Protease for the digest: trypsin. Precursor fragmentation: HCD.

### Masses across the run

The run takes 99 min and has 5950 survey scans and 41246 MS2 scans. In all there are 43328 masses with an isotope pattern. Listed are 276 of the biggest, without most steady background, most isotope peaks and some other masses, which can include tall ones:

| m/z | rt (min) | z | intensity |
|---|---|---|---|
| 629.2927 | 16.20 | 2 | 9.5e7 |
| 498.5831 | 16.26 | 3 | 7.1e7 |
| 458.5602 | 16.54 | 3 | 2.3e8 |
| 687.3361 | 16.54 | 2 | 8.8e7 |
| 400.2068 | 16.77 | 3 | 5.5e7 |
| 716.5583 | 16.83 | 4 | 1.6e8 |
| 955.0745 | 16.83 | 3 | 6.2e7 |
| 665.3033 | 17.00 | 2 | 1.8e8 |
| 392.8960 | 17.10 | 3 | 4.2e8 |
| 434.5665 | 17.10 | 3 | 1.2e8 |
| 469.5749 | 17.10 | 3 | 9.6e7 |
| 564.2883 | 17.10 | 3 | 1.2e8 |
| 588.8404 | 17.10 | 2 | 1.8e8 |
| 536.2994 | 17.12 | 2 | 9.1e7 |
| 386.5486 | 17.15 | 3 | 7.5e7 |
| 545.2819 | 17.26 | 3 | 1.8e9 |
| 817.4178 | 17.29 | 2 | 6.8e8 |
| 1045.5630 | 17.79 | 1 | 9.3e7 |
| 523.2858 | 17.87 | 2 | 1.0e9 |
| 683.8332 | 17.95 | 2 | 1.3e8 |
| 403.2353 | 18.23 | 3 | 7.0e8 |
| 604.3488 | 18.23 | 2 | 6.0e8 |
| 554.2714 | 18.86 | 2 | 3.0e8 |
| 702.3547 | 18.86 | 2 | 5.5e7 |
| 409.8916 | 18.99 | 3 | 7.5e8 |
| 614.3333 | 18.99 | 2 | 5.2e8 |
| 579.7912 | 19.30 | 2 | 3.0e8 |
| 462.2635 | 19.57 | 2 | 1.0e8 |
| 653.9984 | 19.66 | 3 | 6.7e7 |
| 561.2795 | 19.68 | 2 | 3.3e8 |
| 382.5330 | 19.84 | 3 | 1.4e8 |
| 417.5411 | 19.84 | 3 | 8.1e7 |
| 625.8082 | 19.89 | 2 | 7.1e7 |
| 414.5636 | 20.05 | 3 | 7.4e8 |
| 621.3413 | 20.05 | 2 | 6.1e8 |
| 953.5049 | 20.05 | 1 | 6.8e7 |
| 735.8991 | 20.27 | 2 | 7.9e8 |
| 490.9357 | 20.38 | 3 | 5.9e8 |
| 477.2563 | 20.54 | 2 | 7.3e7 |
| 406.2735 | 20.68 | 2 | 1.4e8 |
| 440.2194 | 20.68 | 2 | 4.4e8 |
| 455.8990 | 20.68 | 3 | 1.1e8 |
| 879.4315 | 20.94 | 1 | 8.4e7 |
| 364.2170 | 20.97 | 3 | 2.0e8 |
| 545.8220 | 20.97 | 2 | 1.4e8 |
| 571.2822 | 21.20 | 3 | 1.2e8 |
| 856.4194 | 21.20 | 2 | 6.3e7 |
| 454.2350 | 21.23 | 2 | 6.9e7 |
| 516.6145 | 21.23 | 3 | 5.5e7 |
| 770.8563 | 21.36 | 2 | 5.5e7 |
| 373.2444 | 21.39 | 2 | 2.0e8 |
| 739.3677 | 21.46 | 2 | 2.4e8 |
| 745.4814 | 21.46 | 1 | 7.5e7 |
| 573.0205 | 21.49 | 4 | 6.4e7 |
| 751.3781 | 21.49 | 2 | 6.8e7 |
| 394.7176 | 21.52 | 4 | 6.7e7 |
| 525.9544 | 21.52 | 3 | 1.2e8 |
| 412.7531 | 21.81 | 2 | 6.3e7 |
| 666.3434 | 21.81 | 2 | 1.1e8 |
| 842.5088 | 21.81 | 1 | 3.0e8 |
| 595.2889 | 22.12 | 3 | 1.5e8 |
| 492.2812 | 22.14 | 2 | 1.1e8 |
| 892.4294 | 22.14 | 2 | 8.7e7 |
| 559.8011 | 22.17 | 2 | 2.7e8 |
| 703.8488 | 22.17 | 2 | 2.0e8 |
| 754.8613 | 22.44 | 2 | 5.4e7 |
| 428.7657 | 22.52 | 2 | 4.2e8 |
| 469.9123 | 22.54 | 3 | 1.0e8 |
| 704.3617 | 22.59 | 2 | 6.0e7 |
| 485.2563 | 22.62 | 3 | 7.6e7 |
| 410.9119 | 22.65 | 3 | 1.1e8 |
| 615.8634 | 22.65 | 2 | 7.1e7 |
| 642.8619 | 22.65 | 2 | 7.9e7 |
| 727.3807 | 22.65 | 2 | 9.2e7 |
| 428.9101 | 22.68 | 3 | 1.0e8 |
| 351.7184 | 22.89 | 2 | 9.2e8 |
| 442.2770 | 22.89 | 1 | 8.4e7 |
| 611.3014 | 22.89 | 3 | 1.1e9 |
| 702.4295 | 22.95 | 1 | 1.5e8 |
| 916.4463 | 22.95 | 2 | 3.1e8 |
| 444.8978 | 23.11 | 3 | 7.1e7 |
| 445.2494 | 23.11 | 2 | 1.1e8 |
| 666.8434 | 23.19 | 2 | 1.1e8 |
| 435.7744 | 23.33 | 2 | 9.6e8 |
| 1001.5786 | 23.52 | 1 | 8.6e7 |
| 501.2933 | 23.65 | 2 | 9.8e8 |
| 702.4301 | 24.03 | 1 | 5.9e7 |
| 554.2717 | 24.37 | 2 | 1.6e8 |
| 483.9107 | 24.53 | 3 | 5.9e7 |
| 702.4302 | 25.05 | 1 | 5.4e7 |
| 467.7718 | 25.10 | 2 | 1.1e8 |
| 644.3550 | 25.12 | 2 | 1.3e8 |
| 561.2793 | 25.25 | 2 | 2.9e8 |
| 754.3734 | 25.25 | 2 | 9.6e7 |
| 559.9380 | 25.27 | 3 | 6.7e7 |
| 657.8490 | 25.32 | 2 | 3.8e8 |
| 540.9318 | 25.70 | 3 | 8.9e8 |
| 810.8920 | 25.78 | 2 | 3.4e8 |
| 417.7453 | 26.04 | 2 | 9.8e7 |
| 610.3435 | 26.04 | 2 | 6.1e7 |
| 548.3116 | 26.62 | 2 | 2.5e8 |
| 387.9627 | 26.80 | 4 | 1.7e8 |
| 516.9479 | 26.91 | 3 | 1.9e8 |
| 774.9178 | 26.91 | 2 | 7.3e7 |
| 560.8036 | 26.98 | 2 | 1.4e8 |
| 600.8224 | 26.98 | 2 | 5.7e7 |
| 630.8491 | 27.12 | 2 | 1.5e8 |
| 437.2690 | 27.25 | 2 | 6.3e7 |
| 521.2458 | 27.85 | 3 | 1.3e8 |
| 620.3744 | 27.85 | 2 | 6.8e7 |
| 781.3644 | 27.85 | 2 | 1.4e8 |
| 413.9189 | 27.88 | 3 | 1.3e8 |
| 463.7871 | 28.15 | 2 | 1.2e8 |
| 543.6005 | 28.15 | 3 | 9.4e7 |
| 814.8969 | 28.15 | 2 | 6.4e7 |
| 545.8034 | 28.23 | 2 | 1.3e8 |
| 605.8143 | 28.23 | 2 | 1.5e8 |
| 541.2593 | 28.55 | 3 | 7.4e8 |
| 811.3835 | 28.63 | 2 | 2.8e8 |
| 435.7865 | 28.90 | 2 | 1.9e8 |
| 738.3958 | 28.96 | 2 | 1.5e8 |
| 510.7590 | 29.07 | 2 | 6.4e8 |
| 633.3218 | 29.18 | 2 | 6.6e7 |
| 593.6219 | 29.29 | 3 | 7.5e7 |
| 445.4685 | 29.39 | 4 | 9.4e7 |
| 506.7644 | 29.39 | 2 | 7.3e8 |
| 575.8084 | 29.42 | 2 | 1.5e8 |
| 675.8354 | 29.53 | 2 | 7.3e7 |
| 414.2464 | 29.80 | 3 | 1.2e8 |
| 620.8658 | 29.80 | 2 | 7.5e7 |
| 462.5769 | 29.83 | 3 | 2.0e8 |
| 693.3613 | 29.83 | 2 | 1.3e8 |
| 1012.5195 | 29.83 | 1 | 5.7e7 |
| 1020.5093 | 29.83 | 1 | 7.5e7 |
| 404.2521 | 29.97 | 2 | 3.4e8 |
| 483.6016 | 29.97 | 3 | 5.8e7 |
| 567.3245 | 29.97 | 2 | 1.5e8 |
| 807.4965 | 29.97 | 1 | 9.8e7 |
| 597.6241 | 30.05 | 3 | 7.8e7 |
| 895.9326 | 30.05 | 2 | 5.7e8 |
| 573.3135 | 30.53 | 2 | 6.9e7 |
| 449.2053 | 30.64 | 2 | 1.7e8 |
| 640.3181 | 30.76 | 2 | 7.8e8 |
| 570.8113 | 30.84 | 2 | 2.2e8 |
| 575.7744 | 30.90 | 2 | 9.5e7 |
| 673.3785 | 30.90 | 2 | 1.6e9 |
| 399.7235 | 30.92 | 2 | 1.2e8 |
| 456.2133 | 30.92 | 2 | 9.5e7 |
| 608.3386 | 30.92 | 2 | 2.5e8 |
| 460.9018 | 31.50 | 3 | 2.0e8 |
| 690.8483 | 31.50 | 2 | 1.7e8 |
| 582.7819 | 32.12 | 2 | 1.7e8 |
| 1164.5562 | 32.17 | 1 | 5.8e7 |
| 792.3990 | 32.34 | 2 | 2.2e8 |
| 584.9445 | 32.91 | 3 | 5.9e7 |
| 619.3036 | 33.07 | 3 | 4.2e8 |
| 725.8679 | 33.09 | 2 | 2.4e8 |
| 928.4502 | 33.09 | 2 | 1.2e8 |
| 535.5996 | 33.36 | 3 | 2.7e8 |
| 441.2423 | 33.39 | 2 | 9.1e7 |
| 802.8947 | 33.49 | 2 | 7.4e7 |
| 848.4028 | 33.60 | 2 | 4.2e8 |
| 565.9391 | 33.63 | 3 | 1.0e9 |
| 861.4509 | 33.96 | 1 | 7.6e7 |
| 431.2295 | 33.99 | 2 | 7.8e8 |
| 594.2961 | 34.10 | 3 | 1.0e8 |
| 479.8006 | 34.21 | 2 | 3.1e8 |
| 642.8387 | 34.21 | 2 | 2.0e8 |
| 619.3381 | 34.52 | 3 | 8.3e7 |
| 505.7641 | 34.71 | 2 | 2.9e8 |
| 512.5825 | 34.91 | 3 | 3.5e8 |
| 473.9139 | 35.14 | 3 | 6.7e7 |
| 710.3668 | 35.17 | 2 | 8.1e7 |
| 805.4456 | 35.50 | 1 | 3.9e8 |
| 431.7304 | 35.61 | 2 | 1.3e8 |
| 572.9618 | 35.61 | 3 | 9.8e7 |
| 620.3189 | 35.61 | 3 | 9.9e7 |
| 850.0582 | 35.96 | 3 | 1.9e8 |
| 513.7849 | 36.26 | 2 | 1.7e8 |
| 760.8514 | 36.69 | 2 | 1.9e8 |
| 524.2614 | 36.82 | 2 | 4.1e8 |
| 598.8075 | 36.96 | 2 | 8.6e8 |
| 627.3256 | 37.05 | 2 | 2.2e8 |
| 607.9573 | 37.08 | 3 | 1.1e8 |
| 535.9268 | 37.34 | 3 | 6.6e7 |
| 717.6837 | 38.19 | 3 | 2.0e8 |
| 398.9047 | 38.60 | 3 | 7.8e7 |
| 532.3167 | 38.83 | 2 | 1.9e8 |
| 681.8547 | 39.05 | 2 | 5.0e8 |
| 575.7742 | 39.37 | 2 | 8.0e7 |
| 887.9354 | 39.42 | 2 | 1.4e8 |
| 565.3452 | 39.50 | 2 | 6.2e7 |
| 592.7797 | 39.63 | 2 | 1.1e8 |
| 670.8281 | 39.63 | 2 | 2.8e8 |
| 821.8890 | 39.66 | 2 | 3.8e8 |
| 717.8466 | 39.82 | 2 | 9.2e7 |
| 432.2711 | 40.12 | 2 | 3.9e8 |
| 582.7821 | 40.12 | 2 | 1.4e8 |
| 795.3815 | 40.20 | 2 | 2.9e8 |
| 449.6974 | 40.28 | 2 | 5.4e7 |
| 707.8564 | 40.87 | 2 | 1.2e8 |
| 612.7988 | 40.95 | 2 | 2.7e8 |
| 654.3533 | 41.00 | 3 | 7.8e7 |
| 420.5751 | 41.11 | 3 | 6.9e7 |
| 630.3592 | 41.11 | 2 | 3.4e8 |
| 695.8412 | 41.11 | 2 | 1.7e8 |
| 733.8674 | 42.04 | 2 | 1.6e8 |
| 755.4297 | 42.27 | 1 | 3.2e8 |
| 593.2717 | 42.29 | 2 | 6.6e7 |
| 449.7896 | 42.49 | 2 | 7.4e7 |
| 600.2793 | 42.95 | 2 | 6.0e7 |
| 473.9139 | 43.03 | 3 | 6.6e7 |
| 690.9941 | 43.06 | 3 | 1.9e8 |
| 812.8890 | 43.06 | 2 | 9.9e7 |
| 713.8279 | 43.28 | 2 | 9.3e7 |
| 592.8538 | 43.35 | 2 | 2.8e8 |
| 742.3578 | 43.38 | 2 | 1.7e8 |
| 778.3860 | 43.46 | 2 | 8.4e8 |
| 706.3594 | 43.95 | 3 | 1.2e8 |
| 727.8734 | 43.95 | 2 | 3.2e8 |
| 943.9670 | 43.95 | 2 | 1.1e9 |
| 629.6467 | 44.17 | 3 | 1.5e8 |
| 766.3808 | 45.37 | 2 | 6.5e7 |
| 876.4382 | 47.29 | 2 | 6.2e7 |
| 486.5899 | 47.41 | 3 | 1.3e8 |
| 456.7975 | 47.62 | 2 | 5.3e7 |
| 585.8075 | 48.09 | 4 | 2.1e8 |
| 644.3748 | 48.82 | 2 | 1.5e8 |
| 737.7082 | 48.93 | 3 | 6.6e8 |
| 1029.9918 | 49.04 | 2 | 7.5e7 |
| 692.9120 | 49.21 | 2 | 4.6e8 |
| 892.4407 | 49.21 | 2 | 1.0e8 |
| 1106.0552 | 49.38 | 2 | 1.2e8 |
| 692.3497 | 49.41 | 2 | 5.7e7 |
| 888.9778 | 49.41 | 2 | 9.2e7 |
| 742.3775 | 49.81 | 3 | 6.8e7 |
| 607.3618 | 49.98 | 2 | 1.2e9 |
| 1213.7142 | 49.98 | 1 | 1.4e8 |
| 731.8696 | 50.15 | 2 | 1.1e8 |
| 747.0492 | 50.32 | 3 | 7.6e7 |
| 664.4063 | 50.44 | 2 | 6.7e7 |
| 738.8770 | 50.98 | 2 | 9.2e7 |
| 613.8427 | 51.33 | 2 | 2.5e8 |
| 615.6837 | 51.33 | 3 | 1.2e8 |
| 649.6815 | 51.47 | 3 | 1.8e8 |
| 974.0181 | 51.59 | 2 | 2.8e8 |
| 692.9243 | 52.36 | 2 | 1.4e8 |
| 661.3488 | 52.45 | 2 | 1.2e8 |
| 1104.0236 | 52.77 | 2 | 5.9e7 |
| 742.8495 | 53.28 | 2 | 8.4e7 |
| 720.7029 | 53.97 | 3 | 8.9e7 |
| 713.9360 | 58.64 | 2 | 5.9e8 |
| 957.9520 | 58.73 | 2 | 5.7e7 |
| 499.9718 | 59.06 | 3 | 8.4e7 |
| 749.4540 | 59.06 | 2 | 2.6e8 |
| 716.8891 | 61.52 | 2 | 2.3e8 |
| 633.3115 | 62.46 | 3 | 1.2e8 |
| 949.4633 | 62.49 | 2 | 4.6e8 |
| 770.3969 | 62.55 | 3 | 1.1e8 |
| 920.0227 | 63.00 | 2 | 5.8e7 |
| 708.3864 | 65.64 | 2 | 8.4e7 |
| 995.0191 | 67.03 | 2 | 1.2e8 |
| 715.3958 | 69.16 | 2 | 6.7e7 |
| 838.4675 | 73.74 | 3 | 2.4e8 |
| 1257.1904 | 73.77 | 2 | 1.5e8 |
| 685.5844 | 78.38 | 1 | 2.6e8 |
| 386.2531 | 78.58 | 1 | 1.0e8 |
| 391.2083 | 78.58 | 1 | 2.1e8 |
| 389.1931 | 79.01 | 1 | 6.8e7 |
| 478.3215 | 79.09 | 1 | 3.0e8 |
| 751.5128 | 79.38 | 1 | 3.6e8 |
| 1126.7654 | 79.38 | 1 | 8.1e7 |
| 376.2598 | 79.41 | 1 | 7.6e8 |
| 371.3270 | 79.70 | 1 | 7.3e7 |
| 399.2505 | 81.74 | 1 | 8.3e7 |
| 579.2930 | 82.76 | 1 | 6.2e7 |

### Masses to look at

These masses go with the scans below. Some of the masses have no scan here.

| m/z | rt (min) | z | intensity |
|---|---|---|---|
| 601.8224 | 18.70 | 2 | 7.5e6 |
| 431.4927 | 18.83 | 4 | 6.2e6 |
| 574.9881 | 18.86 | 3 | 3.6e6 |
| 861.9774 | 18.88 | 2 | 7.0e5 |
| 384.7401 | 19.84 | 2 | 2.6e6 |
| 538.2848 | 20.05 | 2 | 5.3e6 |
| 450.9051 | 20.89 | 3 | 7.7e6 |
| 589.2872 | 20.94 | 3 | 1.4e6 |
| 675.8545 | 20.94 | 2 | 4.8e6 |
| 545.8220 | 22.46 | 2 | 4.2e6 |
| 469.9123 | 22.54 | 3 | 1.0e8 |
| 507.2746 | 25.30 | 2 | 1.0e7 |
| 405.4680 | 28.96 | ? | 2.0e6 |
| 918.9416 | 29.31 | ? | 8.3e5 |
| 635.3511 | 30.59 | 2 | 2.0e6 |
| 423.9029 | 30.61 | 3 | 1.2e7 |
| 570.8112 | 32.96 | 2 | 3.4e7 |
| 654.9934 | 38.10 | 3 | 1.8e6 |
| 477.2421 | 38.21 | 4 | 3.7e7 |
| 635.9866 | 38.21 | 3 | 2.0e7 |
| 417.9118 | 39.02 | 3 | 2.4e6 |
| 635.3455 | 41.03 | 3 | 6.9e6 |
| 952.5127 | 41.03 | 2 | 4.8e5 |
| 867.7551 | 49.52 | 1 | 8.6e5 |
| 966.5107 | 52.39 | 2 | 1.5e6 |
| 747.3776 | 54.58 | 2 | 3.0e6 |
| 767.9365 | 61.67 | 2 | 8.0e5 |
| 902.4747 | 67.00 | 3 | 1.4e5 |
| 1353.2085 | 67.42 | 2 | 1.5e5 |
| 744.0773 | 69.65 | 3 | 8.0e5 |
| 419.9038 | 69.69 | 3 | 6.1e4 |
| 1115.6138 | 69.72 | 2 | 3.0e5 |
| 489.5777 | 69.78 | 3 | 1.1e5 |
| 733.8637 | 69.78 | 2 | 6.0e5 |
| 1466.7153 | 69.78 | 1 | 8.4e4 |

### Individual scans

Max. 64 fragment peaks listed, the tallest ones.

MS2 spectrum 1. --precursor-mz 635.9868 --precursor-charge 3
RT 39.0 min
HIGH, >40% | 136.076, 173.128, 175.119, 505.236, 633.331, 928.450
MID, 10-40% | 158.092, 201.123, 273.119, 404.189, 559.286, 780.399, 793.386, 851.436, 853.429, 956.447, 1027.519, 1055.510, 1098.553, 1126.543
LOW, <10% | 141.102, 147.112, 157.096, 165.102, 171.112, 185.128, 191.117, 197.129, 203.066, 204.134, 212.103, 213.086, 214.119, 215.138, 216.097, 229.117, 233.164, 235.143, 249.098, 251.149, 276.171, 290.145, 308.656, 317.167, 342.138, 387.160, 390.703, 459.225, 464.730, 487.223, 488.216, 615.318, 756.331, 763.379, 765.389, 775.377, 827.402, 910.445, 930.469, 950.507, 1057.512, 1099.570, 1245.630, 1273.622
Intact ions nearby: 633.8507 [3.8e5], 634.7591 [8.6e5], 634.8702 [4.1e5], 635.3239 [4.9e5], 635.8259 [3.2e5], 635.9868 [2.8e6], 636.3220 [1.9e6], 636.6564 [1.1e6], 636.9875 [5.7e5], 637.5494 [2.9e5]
Peak annotations: 175.12 is y1 +R | 290.15 is y2 +D | 404.19 is y3 +N | 505.24 is y4 +T | 633.33 is y5 +K | 317.17 is y5(2+) | 780.40 is y6 +F | 390.70 is y6(2+) | 851.44 is y7 +A | 950.51 is y8 +V | 201.12 is b2 +SL | 559.29 is b5 +SDR | 793.39 is b7 +FS | 956.45 is b8 +Y | 1055.51 is b9 +V | 1126.54 is b10 +A | 1273.62 is b11 +F | 158.09 is y1-17 | 273.12 is y2-17 | 387.16 is y3-17 | 487.22 is y4-18 | 615.32 is y5-18 | 308.66 is y5-17(2+) | 763.38 is y6-17 | 775.38 is b7-18 | 173.13 is a2 | 765.39 is a7 | 928.45 is a8 | 1027.52 is a9 | 1098.55 is a10 | 1245.63 is a11 | 171.11 is int. VA | 203.07 is int. SD | 216.10 is int. TN | 276.17 is int. FK | 136.08 is immonium Y
Best match: SLSDRFSYVAFKTNDR 99%

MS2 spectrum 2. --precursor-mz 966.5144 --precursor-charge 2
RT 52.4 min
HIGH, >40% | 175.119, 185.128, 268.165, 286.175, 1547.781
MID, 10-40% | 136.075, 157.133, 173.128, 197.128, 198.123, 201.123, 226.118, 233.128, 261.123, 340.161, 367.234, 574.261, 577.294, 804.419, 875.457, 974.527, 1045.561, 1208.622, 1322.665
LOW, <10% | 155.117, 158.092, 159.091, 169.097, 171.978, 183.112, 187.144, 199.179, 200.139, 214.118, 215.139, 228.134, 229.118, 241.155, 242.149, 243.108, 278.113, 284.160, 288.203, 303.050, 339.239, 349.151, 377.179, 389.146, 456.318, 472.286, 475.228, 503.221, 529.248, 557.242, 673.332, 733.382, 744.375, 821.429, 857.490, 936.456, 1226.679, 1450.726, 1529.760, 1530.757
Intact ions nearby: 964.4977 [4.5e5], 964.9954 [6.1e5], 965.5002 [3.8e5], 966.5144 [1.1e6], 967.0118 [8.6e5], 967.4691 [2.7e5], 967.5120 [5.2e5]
Peak annotations: 175.12 is y1 +R | 377.18 is y3 +SD | 577.29 is y5 +SL | 733.38 is y6 +K(fo) | 804.42 is y7 +A | 875.46 is y8 +A | 974.53 is y9 +V | 1045.56 is y10 +A | 1208.62 is y11 +Y | 1322.67 is y12 +N | 1450.73 is y13 +Q | 1547.78 is y14 +P | 185.13 is b2 +AL | 286.18 is b3 +T | 158.09 is y1-17 | 1529.76 is y14-18 | 1530.76 is y14-17 | 268.17 is b3-18 | 367.23 is b4-18 | 157.13 is a2 | 173.13 is int. TV-28 | 183.11 is int. TV-18 | 187.14 is int. LT-28 | 197.13 is int. VP | 198.12 is int. PQ-28 | 200.14 is int. AK(fo)-28 | 201.12 is int. TV | 215.14 is int. LT | 226.12 is int. PQ | 228.13 is int. AK(fo) | 242.15 is int. AVA | 243.11 is int. QN | 278.11 is int. NY | 340.16 is int. PQN | 349.15 is int. NYA | 503.22 is int. PQNY | 574.26 is int. PQNYA | 673.33 is int. PQNYAV | 136.08 is immonium Y
Best match: ALTVPQNYAVAAK(fo)SLSDR 90%

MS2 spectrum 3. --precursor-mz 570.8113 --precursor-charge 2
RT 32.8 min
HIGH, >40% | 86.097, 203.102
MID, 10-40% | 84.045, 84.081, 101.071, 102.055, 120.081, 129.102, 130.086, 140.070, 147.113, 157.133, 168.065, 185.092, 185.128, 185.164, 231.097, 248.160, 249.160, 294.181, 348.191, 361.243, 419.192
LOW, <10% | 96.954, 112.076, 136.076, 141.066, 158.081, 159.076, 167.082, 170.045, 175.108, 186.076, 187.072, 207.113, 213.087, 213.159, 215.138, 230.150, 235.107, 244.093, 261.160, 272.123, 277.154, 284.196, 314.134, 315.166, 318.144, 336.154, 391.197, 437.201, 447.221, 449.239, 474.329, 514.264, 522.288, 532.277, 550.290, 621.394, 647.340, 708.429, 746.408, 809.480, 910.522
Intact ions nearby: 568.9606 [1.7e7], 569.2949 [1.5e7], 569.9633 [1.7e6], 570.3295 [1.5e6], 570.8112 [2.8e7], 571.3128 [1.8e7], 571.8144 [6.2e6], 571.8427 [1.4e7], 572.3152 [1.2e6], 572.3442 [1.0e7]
Peak annotations: 147.11 is y1 +K | 248.16 is y2 +T | 361.24 is y3 +I | 474.33 is y4 +L | 621.39 is y5 +F | 708.43 is y6 +S | 809.48 is y7 +T | 910.52 is y8 +T | 231.10 is b2 +TE | 129.10 is y1-18 | 130.09 is y1-17 | 230.15 is y2-18 | 213.09 is b2-18 | 314.13 is b3-18 | 203.10 is a2 | 207.11 is int. SF-28 | 215.14 is int. IT | 235.11 is int. SF | 261.16 is int. FL | 318.14 is int. TSF-18 | 336.15 is int. TSF | 348.19 is int. SFL | 437.20 is int. TTSF | 449.24 is int. TSFL | 84.05 is immonium E-18 | 84.08 is immonium K-17 | 86.10 is immonium L/I | 102.06 is immonium E | 120.08 is immonium F
Best match: TETTSFLITK 99%

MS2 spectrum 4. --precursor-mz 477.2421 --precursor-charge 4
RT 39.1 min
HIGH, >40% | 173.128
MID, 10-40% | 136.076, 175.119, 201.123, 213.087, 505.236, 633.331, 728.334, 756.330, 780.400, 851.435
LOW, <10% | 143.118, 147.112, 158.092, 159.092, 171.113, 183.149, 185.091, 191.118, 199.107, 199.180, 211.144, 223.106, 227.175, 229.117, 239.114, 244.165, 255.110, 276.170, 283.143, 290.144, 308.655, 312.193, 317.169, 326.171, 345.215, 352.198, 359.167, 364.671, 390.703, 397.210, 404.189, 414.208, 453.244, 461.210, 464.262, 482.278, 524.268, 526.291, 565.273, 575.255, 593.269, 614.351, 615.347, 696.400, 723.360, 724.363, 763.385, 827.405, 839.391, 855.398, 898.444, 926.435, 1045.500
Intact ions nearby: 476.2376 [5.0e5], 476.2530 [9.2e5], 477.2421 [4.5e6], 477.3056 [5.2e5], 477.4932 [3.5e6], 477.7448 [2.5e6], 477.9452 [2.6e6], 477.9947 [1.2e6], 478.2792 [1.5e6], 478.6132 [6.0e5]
Same neutral mass as scan 1, at another charge and at about the same time. Recurring here: scan 1's y2, y3, y4, y5, y5(2+), y6, y6(2+) and y7.
Peak annotations: 175.12 is y1 +R | 290.14 is y2 +D | 404.19 is y3 +N | 505.24 is y4 +T | 633.33 is y5 +K | 317.17 is y5(2+) | 780.40 is y6 +F | 390.70 is y6(2+) | 851.44 is y7 +A | 201.12 is b2 +SL | 158.09 is y1-17 | 308.66 is y5-17(2+) | 173.13 is a2 | 143.12 is int. VA-28 | 171.11 is int. VA | 276.17 is int. FK | 359.17 is int. SDR | 136.08 is immonium Y
Best match: SLSDRFSYVAFKTNDR 99%
Looks chimeric with: TPLPDIVTIHTPK/3 at m/z 477.94, with 147.11 is y1 | 199.11 is b2 | 244.17 is y2 | 312.19 is b3 | 345.22 is y3 | 524.27 is b5 | 696.40 is y6

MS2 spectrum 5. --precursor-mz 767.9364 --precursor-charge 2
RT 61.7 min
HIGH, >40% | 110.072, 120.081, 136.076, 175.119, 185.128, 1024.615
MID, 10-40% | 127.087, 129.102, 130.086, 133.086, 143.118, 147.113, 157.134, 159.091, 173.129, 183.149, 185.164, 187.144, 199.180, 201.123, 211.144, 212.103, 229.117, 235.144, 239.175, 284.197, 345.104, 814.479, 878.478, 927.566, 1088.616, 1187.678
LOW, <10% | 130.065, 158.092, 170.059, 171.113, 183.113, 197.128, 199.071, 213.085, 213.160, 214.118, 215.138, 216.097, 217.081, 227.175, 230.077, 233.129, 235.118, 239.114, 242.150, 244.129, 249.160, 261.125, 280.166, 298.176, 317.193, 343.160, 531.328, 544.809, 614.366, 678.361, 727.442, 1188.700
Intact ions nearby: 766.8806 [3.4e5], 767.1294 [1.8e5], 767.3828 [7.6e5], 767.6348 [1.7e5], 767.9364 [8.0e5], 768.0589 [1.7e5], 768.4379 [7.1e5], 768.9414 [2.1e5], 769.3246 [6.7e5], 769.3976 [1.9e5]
Peak annotations: 175.12 is y1 +R | 531.33 is y5 | 678.36 is y6 +M(ox) | 878.48 is y8 +SL | 1088.62 is y10 +PL | 544.81 is y10(2+) | 185.13 is b2 +LA | 284.20 is b3 +V | 158.09 is y1-17 | 614.37 is y6-64 | 727.44 is y7-64 | 814.48 is y8-64 | 927.57 is y9-64 | 1024.62 is y10-64 | 1187.68 is y11-64 | 157.13 is a2 | 244.13 is int. GVS | 280.17 is int. PLS-18 | 298.18 is int. PLS | 136.08 is immonium Y
Best match: LAVYPLSLM(ox)GVSIR 99%

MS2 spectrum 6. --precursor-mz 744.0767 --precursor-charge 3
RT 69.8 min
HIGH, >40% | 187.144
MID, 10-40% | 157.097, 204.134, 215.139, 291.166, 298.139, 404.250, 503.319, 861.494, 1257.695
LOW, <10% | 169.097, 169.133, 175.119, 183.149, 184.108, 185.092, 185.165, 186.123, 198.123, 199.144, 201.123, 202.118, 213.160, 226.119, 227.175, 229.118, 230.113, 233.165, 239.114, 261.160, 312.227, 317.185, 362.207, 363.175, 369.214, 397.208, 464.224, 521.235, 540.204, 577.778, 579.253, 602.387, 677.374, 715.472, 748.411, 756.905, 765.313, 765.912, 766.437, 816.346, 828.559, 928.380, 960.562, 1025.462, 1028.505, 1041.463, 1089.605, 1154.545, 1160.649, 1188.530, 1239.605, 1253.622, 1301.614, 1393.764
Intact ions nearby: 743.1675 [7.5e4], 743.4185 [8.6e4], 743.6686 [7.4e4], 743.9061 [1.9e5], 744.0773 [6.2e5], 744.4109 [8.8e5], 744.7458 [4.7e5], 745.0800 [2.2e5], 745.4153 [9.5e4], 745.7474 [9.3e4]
Peak annotations: 204.13 is y2 +GK | 291.17 is y3 +S | 404.25 is y4 +L | 503.32 is y5 +V | 602.39 is y6 +V | 715.47 is y7 +L | 828.56 is y8 +I | 1393.76 is y13 | 765.91 is y14(2+) +H | 215.14 is b2 +TI | 362.21 is b3 +F | 1239.61 is b11 | 186.12 is y2-18 | 1160.65 is y11-17 | 756.91 is y14-18(2+) | 187.14 is a2 | 185.17 is int. LV-28 | 198.12 is int. PQ-28 | 199.14 is int. VV | 201.12 is int. LS | 213.16 is int. LV | 226.12 is int. PQ | 227.18 is int. IL | 233.17 is int. IF-28 | 239.11 is int. HT | 261.16 is int. IF | 312.23 is int. LVV | 363.18 is int. PQH | 464.22 is int. PQHT | 579.25 is int. PQHTD
Best match: TIFLPQHTDADYILVVLSGK 99%

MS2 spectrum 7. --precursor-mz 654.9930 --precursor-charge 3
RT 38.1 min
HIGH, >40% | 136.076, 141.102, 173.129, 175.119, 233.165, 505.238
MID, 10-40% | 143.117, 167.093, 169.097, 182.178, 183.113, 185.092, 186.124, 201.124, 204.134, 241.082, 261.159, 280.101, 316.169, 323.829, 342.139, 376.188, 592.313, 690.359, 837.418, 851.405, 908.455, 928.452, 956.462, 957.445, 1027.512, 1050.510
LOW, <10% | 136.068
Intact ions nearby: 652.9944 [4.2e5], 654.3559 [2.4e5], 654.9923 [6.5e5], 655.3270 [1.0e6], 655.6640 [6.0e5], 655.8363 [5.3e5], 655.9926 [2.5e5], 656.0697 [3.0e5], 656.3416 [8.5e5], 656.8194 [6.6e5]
Peak annotations: 175.12 is y1 +R | 505.24 is y4 +TND | 690.36 is y5 +K(cam) | 837.42 is y6 +F | 908.46 is y7 +A | 201.12 is b2 +SL | 956.46 is b8 | 183.11 is b2-18 | 173.13 is a2 | 928.45 is a8 | 136.08 is immonium Y
Best match: SLSDRFSYVAFK(cam)TNDR 40%; or something else 60%

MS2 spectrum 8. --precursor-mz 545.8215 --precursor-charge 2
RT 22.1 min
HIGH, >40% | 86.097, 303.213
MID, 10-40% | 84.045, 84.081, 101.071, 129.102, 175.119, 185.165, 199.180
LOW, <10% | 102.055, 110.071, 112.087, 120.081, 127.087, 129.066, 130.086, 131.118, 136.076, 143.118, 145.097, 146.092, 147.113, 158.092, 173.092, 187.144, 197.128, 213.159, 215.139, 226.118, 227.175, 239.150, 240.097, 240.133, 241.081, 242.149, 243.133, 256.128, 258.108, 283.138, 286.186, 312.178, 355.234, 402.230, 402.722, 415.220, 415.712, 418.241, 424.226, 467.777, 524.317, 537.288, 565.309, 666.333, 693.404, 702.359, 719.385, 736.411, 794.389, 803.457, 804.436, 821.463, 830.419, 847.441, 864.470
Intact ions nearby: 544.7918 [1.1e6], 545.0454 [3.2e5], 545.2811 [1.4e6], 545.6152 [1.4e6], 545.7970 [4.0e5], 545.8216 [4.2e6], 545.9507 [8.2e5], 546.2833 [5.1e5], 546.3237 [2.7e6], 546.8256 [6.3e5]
Peak annotations: 175.12 is y1 +R | 303.21 is y2 +K | 418.24 is y3 +D | 565.31 is y4 +F | 736.41 is y5 +K(carb) | 864.47 is y6 +Q | 227.18 is b2 +LL | 355.23 is b3 +Q | 158.09 is y1-17 | 286.19 is y2-17 | 719.39 is y5-17 | 847.44 is y6-17 | 424.23 is y6-17(2+) | 199.18 is a2 | 242.15 is int. LQ | 84.05 is immonium Q-17 | 84.08 is immonium K-17 | 86.10 is immonium L/I | 101.07 is immonium Q | 112.09 is immonium R-17 | 120.08 is immonium F
Best match: LLQK(carb)FDKR 60%; or (carb)-LLQKFDKR 30%

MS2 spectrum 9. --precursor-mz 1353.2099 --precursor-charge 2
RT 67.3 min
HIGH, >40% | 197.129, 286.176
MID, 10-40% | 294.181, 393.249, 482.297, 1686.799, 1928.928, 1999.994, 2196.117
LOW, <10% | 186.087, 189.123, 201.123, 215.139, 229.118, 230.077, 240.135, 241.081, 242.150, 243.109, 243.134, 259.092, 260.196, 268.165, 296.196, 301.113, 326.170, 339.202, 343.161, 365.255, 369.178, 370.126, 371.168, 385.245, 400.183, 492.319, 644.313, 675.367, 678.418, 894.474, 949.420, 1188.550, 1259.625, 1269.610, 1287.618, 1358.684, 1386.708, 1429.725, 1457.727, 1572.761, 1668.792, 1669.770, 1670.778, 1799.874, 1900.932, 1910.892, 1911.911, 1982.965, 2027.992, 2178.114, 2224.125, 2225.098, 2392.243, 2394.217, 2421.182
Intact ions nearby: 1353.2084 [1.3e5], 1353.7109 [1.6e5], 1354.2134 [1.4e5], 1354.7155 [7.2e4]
Peak annotations: 189.12 is y2 +VA | 286.18 is y3 +P | 385.25 is y4 +V | 482.30 is y5 +P | 678.42 is y7 +PV | 259.09 is b2 +EE | 949.42 is b7 | 1188.55 is b10 +PAA | 1287.62 is b11 +V | 1457.73 is b13 +VA | 1686.80 is b15 +ND | 1799.87 is b16 +I | 1928.93 is b17 +E | 2027.99 is b18 +V | 2224.13 is b20 +PV | 268.17 is y3-18 | 241.08 is b2-18 | 370.13 is b3-18 | 1269.61 is b11-18 | 1668.79 is b15-18 | 1669.77 is b15-17 | 1911.91 is b17-17 | 1259.63 is a11 | 1429.73 is a13 | 1900.93 is a17 | 1999.99 is a18 | 2196.12 is a20 | 186.09 is int. AN | 197.13 is int. VP | 201.12 is int. DI-28 | 215.14 is int. IE-28 | 229.12 is int. DI | 230.08 is int. ND | 240.14 is int. PAA | 242.15 is int. AAV | 243.13 is int. IE | 294.18 is int. PVP | 296.20 is int. VPV | 301.11 is int. AND | 326.17 is int. EVP | 339.20 is int. PAAV | 343.16 is int. NDI | 393.25 is int. VPVP | 400.18 is int. VAND | 1670.78 is b15-17+i
Best match: EEEEYIRPAAVVANDIEVPVPVPVA 99%

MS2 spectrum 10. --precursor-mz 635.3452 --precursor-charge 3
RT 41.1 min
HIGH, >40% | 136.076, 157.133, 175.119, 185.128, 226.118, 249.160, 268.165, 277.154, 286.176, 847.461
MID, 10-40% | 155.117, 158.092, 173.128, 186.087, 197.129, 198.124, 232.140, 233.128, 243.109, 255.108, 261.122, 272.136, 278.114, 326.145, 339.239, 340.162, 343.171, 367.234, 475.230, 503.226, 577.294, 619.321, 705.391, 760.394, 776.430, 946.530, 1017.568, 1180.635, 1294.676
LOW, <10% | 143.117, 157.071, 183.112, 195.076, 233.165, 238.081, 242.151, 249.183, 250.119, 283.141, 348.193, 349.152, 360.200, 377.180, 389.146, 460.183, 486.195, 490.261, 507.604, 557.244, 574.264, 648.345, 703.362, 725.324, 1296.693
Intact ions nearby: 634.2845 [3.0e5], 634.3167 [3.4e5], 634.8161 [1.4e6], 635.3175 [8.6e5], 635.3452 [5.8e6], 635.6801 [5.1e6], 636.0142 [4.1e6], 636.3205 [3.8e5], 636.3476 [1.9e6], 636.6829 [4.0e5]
Against scan 2, this peptide measures about 28.00 Da lighter. The peaks in common include scan 2's b2, b3, y1, y3 and y5. Shifted by that mass: scan 2's y6 to 705.39, y7 to 776.43, y8 to 847.46, y9 to 946.53, y10 to 1017.57.
Peak annotations: 175.12 is y1 +R | 377.18 is y3 +SD | 490.26 is y4 +L | 577.29 is y5 +S | 705.39 is y6 +K | 776.43 is y7 +A | 847.46 is y8 +A | 946.53 is y9 +V | 1017.57 is y10 +A | 1180.64 is y11 +Y | 1294.68 is y12 +N | 760.39 is y14(2+) +PQ | 185.13 is b2 +AL | 286.18 is b3 +T | 158.09 is y1-17 | 272.14 is y2-18 | 703.36 is y13-17(2+) | 268.17 is b3-18 | 367.23 is b4-18 | 157.13 is a2 | 197.13 is int. VP | 198.12 is int. PQ-28 | 226.12 is int. PQ | 242.15 is int. AVA | 243.11 is int. QN | 250.12 is int. NY-28 | 278.11 is int. NY | 340.16 is int. PQN | 349.15 is int. NYA | 503.23 is int. PQNY | 574.26 is int. PQNYA | 136.08 is immonium Y
Best match: ALTVPQNYAVAAKSLSDR 99%

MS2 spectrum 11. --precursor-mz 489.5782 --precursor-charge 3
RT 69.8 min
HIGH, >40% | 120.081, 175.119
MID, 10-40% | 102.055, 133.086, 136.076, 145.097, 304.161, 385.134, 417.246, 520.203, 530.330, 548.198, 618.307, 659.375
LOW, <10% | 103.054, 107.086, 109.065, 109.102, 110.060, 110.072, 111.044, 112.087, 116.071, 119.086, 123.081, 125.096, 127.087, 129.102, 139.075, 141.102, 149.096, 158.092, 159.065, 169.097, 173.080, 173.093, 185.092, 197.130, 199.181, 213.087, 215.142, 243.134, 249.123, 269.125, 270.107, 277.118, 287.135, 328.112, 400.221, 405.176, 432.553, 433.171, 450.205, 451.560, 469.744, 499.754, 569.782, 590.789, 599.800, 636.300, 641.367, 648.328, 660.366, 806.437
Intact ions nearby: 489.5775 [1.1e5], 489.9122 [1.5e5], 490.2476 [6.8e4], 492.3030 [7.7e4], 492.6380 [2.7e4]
Peak annotations: 175.12 is y1 +R | 304.16 is y2 +E | 417.25 is y3 +L | 530.33 is y4 +I | 659.38 is y5 +E | 806.44 is y6 +F | 213.09 is b2 +DP | 328.11 is b3 +D | 385.13 is b4 +G | 548.20 is b5 +Y | 158.09 is y1-17 | 287.14 is y2-17 | 400.22 is y3-17 | 641.37 is y5-18 | 185.09 is a2 | 520.20 is a5 | 243.13 is int. EI | 249.12 is int. FE-28 | 270.11 is int. PDG | 277.12 is int. FE | 433.17 is int. PDGY | 102.06 is immonium E | 112.09 is immonium R-17 | 120.08 is immonium F | 136.08 is immonium Y
Best match: DPDGYIFEILER 99%

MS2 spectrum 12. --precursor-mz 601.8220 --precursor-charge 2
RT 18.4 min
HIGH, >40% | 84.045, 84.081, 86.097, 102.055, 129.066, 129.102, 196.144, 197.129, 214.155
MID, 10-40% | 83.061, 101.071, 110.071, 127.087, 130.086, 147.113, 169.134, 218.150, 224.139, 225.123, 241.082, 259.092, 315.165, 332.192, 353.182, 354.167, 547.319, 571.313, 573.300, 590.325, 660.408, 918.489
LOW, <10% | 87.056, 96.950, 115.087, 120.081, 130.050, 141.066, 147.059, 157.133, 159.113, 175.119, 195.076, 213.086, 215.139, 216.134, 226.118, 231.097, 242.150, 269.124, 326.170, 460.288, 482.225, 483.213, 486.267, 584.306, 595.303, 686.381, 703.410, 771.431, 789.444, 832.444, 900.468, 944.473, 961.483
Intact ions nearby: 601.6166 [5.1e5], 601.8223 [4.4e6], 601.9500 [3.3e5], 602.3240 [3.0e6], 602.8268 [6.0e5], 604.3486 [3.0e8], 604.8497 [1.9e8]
Peak annotations: 147.11 is y1 +K | 218.15 is y2 +A | 332.19 is y3 +N | 590.33 is y5 +SK(carb) | 703.41 is y6 +L | 832.44 is y7 +E | 242.15 is b2 +QL | 129.10 is y1-18 | 130.09 is y1-17 | 315.17 is y3-17 | 486.27 is y4-17 | 573.30 is y5-17 | 686.38 is y6-17 | 944.47 is y8-17 | 224.14 is b2-18 | 225.12 is b2-17 | 353.18 is b3-18 | 354.17 is b3-17 | 482.23 is b4-18 | 483.21 is b4-17 | 595.30 is b5-18 | 101.07 is a1 | 214.16 is a2 | 84.05 is immonium E-18 | 84.08 is immonium K-17 | 86.10 is immonium L/I | 87.06 is immonium N | 102.06 is immonium E
Best match: QLEELSK(carb)NAK 45%; or QIEELSK(carb)NAK 45%

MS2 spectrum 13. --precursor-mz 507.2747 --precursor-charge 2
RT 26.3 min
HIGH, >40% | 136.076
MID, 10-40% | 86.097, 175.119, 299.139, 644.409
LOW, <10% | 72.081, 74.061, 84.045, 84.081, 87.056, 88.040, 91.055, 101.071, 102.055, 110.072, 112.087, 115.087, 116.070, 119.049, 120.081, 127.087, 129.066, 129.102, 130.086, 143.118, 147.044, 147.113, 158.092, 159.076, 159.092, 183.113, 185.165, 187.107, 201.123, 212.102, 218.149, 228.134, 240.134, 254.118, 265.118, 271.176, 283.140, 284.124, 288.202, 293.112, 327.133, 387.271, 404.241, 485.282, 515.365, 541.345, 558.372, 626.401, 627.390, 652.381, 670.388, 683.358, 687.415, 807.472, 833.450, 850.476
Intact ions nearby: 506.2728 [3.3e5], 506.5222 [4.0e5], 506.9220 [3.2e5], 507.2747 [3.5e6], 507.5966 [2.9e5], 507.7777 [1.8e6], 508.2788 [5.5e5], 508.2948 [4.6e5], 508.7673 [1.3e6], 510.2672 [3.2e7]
Peak annotations: 175.12 is y1 +R | 288.20 is y2 +L | 387.27 is y3 +V | 558.37 is y4 +K(carb) | 687.42 is y5 +E | 850.48 is y6 +Y | 327.13 is b2 +YY | 158.09 is y1-17 | 271.18 is y2-17 | 541.35 is y4-17 | 670.39 is y5-17 | 833.45 is y6-17 | 299.14 is a2 | 265.12 is int. YE-28 | 293.11 is int. YE | 72.08 is immonium V | 84.05 is immonium E-18 | 86.10 is immonium L/I | 102.06 is immonium E | 112.09 is immonium R-17 | 136.08 is immonium Y
Best match: YYEK(carb)VLR 80%; or (carb)-YYEKVLR 10%

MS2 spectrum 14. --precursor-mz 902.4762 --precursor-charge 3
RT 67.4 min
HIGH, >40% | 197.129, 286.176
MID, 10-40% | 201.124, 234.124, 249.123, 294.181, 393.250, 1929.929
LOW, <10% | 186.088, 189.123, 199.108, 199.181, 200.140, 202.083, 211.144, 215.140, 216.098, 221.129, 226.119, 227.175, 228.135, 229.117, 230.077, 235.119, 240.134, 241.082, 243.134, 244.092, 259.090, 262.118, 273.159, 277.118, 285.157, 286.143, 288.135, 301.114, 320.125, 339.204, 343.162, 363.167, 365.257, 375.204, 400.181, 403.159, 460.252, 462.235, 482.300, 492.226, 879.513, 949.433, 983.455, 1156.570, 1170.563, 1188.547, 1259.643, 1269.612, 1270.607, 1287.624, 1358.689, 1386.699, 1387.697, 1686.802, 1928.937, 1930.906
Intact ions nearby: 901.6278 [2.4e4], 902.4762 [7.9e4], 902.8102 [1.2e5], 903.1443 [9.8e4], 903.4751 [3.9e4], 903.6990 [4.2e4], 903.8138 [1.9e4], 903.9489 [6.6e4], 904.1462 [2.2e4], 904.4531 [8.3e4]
Same neutral mass as scan 9, in a different charge state and at about the same time. Recurring here: that scan's b7, b10, b11, b15, b17, y2, y3 and y5.
Peak annotations: 189.12 is y2 +VA | 286.18 is y3 +P | 482.30 is y5 +PV | 259.09 is b2 +EE | 949.43 is b7 | 1188.55 is b10 +PAA | 1287.62 is b11 +V | 1386.70 is b12 +V | 1686.80 is b15 +AND | 1928.94 is b17 +IE | 241.08 is b2-18 | 1170.56 is b10-18 | 1269.61 is b11-18 | 1270.61 is b11-17 | 240.13 is int. PAA | 285.16 is int. VAN | 294.18 is int. PVP | 301.11 is int. AND | 339.20 is int. PAAV | 343.16 is int. NDI | 393.25 is int. VPVP | 400.18 is int. VAND | 1387.70 is b12+i | 1929.93 is b17+i
Best match: EEEEYIRPAAVVANDIEVPVPVPVA 90%

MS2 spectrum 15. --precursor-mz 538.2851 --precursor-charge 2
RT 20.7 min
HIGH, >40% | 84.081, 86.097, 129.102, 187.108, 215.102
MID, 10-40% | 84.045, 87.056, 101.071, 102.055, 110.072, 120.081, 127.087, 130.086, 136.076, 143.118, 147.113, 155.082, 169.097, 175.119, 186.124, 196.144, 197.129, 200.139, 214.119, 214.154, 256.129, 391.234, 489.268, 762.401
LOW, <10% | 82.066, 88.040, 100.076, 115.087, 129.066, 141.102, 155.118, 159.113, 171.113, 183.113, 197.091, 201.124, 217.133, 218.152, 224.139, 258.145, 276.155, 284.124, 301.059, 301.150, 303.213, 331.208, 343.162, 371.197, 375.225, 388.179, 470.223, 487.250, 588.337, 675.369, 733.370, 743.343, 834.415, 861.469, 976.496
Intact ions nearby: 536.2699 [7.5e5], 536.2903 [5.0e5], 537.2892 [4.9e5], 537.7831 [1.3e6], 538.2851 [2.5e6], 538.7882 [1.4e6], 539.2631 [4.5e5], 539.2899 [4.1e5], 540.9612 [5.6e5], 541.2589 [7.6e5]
Peak annotations: 147.11 is y1 +K | 276.16 is y2 +E | 375.23 is y3 +V | 489.27 is y4 +N | 588.34 is y5 +V | 675.37 is y6 +S | 762.40 is y7 +S | 861.47 is y8 +V | 976.50 is y9 +D | 215.10 is b2 +VD | 129.10 is y1-18 | 130.09 is y1-17 | 258.15 is y2-18 | 197.09 is b2-18 | 470.22 is b5-18 | 187.11 is a2 | 301.15 is int. SVN | 343.16 is int. NVE | 84.05 is immonium E-18 | 84.08 is immonium K-17 | 87.06 is immonium N | 88.04 is immonium D | 102.06 is immonium E
Best match: VDVSSVNVEK 99%

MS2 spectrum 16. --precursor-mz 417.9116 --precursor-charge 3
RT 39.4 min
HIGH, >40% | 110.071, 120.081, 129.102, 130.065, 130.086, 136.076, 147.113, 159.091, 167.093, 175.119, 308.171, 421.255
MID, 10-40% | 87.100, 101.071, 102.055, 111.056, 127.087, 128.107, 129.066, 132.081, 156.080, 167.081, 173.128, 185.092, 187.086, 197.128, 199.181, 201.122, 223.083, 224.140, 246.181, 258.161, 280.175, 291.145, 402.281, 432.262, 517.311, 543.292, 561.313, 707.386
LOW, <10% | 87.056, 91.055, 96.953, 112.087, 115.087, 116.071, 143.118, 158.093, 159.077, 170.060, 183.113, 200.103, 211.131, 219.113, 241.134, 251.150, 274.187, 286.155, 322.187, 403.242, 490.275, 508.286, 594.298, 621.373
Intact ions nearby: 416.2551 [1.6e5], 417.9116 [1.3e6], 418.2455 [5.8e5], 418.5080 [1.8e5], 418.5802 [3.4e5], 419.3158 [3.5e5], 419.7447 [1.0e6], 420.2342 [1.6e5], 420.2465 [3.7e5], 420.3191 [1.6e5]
Peak annotations: 147.11 is y1 +K | 246.18 is y2 +V | 432.26 is y3 +W | 421.26 is b3 +LLH(cam) | 211.13 is b3(2+) | 621.37 is b5 +LS | 129.10 is y1-18 | 130.09 is y1-17 | 543.29 is y4-17 | 561.31 is y9-17(2+) | 403.24 is b3-18 | 199.18 is a2 | 508.29 is int. LH(cam)LS | 101.07 is immonium Q | 110.07 is immonium H | 159.09 is immonium W
Best match: LLH(cam)LSAQWVK 45%; or (cam)-LLHLSAQWVK 25%; or something else 30%

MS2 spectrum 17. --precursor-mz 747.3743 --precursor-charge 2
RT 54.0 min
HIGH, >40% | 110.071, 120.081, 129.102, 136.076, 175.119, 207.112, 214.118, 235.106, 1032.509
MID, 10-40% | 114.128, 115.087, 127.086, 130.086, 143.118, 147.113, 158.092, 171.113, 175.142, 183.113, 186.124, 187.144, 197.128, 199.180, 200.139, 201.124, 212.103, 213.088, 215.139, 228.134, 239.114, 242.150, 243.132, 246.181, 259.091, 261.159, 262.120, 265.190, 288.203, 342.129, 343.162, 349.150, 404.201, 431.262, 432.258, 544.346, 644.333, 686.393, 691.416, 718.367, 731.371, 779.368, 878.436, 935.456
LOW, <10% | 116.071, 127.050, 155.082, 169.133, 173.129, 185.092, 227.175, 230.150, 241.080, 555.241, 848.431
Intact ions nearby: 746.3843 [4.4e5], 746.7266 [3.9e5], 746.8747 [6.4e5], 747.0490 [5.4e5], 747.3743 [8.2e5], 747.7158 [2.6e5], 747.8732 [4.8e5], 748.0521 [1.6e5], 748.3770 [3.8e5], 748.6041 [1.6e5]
Peak annotations: 175.12 is y1 +R | 432.26 is y4 +AVS | 644.33 is y6 +PD | 848.43 is y8 +GF | 935.46 is y9 +S | 1032.51 is y10 +P | 235.11 is b2 +SF | 349.15 is b3 +N | 158.09 is y1-17 | 207.11 is a2 | 120.08 is immonium F
Best match: SFNLPSGFPDAVSR 99%

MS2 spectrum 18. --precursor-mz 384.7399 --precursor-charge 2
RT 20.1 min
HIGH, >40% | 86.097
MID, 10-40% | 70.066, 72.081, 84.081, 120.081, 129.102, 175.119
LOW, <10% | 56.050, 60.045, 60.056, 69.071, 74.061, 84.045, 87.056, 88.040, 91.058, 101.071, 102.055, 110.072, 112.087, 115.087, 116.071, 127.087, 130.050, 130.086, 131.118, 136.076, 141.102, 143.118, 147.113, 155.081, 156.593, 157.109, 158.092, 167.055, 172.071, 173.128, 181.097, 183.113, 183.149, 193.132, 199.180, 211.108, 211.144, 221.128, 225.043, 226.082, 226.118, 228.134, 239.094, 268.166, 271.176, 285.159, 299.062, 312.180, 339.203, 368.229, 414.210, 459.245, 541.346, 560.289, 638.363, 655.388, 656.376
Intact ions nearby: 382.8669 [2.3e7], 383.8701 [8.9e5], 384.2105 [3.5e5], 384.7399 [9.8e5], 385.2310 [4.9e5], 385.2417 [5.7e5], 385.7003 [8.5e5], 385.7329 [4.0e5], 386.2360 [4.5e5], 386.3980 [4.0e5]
Peak annotations: none made
Best match: unidentified

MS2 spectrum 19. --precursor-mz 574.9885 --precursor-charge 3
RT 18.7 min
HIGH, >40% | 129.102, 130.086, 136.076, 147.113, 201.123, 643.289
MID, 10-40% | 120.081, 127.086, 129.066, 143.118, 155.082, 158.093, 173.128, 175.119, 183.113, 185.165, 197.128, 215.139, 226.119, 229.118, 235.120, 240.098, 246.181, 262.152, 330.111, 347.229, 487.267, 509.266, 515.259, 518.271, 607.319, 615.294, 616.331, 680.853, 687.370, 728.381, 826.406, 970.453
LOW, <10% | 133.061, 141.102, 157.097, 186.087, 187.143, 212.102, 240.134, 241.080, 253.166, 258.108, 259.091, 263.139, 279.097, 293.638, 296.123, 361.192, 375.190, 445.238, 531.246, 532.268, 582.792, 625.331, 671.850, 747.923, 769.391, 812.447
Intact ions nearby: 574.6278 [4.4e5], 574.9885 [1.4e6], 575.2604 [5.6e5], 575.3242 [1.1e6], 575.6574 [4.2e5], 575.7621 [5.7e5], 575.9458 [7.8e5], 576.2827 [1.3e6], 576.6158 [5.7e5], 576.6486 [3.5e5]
Peak annotations: 147.11 is y1 +K | 246.18 is y2 +V | 347.23 is y3 +T | 747.92 is y14(2+) | 812.45 is y15(2+) +E | 229.12 is b2 +VE | 129.10 is y1-18 | 130.09 is y1-17 | 201.12 is a2
Best match: VEQLRPGTSGHTLTVK 90%

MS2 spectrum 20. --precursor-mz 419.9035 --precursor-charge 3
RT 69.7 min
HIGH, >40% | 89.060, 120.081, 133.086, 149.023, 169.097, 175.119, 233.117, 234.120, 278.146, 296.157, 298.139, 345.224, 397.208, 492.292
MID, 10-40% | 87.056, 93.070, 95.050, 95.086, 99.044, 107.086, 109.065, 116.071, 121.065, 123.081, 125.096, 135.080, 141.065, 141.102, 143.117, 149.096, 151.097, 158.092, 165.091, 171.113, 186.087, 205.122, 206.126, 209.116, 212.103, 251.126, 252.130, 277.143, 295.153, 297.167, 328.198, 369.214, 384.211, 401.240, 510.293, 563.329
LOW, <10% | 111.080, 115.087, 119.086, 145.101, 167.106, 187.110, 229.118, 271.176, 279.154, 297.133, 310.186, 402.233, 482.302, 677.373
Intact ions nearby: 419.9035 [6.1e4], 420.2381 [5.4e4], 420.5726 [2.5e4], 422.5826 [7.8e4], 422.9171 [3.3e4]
Peak annotations: 175.12 is y1 +R | 345.22 is y3 +GL | 492.29 is y4 +F | 563.33 is y5 +A | 677.37 is y6 +N | 169.10 is b2 +PA | 298.14 is b3 +E | 397.21 is b4 +V | 510.29 is b5 +L | 158.09 is y1-17 | 271.18 is y2-17 | 328.20 is y3-17 | 141.10 is a2 | 369.21 is a4 | 87.06 is immonium N | 120.08 is immonium F
Best match: PAEVLANAFGLR 99%

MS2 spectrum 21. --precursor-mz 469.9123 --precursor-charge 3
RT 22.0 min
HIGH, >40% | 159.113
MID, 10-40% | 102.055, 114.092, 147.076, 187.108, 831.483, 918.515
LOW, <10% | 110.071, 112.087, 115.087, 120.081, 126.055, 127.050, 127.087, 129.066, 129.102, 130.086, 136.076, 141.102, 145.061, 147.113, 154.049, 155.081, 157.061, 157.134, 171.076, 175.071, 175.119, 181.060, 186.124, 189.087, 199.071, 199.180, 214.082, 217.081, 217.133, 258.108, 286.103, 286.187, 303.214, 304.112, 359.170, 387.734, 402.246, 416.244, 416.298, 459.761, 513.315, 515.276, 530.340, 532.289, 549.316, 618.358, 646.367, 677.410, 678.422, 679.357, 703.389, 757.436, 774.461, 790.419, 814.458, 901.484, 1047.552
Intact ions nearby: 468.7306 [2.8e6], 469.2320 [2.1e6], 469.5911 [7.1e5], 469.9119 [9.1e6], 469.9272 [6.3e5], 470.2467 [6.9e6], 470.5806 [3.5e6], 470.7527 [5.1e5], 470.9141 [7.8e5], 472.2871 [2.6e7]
Peak annotations: 175.12 is y1 +R | 402.25 is y3 +NL | 549.32 is y4 +F | 646.37 is y5 +P | 831.48 is y6 +K(cam) | 416.24 is y6(2+) | 918.52 is y7 +S | 459.76 is y7(2+) | 1047.55 is y8 +E | 187.11 is b2 +SV | 532.29 is y4-17 | 814.46 is y6-17 | 901.48 is y7-17 | 515.28 is y8-18(2+) | 159.11 is a2 | 147.08 is int. SS-28 | 157.06 is int. SS-18 | 175.07 is int. SS | 189.09 is int. SE-28 | 199.07 is int. SE-18 | 217.08 is int. SE | 286.10 is int. SSE-18 | 304.11 is int. SSE | 359.17 is int. PFN | 102.06 is immonium E | 112.09 is immonium R-17 | 120.08 is immonium F
Best match: SVSSESK(cam)PFNLR 70%; or something else 30%

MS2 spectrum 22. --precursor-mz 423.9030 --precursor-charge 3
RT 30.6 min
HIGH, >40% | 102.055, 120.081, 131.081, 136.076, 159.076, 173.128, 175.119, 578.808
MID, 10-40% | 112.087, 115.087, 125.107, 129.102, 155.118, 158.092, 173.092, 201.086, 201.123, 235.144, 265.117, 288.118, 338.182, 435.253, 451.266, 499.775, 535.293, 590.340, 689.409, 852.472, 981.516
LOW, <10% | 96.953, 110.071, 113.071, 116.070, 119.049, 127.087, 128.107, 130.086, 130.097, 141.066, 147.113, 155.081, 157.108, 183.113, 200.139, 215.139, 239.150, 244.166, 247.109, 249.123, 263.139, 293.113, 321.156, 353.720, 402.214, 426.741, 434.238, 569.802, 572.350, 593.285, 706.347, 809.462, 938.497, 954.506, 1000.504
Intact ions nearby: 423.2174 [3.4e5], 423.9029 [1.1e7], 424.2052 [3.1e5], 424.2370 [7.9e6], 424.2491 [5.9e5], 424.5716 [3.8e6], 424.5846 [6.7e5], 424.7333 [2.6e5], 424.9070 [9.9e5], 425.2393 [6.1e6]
Peak annotations: 175.12 is y1 +R | 338.18 is y2 +Y | 451.27 is y3 +L | 353.72 is y5(2+) +VR | 435.25 is y6(2+) +Y | 499.78 is y7(2+) +E | 535.29 is y8(2+) +A | 578.81 is y9(2+) +S | 201.12 is b2 +LS | 157.11 is y1-18 | 158.09 is y1-17 | 321.16 is y2-17 | 434.24 is y3-17 | 590.34 is y4-17 | 689.41 is y5-17 | 852.47 is y6-17 | 426.74 is y6-17(2+) | 981.52 is y7-17 | 569.80 is y9-18(2+) | 183.11 is b2-18 | 173.13 is a2 | 244.17 is a3 | 131.08 is int. SA-28 | 141.07 is int. SA-18 | 159.08 is int. SA | 173.09 is int. AE-28 | 201.09 is int. AE | 235.14 is int. YV-28 | 263.14 is int. YV | 265.12 is int. EY-28 | 288.12 is int. SAE | 293.11 is int. EY | 102.06 is immonium E | 112.09 is immonium R-17 | 136.08 is immonium Y
Best match: LSAEYVRLYR 99%

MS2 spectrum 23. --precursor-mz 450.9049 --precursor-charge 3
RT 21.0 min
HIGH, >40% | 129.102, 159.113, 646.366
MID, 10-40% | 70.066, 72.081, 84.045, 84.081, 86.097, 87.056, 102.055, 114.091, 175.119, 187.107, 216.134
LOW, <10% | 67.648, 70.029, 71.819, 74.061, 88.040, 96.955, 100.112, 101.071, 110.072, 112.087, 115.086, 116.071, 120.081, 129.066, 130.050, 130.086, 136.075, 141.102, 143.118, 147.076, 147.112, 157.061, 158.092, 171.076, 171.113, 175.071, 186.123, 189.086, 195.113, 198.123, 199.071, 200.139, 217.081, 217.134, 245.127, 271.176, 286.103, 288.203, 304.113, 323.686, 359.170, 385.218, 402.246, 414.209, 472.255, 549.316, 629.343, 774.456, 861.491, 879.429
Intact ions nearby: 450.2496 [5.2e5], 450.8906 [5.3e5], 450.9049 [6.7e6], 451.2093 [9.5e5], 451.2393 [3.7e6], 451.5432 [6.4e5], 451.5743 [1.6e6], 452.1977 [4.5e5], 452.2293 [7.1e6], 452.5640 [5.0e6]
Peak annotations: 175.12 is y1 +R | 288.20 is y2 +L | 402.25 is y3 +N | 549.32 is y4 +F | 646.37 is y5 +P | 323.69 is y5(2+) | 774.46 is y6 +K | 861.49 is y7 +S | 187.11 is b2 +SV | 158.09 is y1-17 | 271.18 is y2-17 | 385.22 is y3-17 | 629.34 is y5-17 | 159.11 is a2 | 147.08 is int. SS-28 | 157.06 is int. SS-18 | 175.07 is int. SS | 189.09 is int. SE-28 | 198.12 is int. SK-18 | 199.07 is int. SE-18 | 216.13 is int. SK | 217.08 is int. SE | 217.13 is int. PF-28 | 245.13 is int. PF | 286.10 is int. SSE-18 | 304.11 is int. SSE | 359.17 is int. PFN | 472.26 is int. PFNL | 70.07 is immonium P | 72.08 is immonium V | 84.05 is immonium E-18 | 84.08 is immonium K-17 | 86.10 is immonium L/I | 87.06 is immonium N | 102.06 is immonium E | 112.09 is immonium R-17 | 120.08 is immonium F
Best match: SVSSESKPFNLR 99%

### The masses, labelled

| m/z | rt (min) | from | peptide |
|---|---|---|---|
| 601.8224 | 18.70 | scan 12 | QLEELSK(carb)NAK (I or L uncertain) |
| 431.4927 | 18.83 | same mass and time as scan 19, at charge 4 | VEQLRPGTSGHTLTVK |
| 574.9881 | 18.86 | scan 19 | VEQLRPGTSGHTLTVK |
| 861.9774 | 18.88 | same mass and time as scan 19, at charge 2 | VEQLRPGTSGHTLTVK |
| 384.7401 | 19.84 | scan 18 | unknown |
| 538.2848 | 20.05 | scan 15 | VDVSSVNVEK |
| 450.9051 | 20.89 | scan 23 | SVSSESKPFNLR |
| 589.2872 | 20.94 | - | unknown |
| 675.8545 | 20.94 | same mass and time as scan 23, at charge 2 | SVSSESKPFNLR |
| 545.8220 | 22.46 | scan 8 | LLQK(carb)FDKR (site uncertain) |
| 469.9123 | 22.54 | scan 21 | SVSSESK(cam)PFNLR (uncertain) |
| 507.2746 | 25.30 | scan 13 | YYEK(carb)VLR (site uncertain) |
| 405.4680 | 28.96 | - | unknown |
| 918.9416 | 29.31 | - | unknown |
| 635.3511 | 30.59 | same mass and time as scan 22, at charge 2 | LSAEYVRLYR |
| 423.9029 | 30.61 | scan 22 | LSAEYVRLYR |
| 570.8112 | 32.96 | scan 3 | TETTSFLITK |
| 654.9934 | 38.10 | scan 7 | SLSDRFSYVAFK(cam)TNDR (only a guess) |
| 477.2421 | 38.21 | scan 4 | SLSDRFSYVAFKTNDR |
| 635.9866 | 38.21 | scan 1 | SLSDRFSYVAFKTNDR |
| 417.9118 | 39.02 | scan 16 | LLH(cam)LSAQWVK (only a guess) |
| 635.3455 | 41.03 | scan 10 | ALTVPQNYAVAAKSLSDR |
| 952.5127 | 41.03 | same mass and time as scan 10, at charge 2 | ALTVPQNYAVAAKSLSDR |
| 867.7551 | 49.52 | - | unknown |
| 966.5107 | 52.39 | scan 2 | ALTVPQNYAVAAK(fo)SLSDR |
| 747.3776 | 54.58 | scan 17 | SFNLPSGFPDAVSR |
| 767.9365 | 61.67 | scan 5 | LAVYPLSLM(ox)GVSIR |
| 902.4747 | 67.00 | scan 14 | EEEEYIRPAAVVANDIEVPVPVPVA |
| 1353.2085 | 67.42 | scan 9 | EEEEYIRPAAVVANDIEVPVPVPVA |
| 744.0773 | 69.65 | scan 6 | TIFLPQHTDADYILVVLSGK |
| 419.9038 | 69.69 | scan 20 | PAEVLANAFGLR |
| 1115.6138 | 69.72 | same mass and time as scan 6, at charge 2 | TIFLPQHTDADYILVVLSGK |
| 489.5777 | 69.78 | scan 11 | DPDGYIFEILER |
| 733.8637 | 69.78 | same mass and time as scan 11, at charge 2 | DPDGYIFEILER |
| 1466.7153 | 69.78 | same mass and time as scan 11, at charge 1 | DPDGYIFEILER |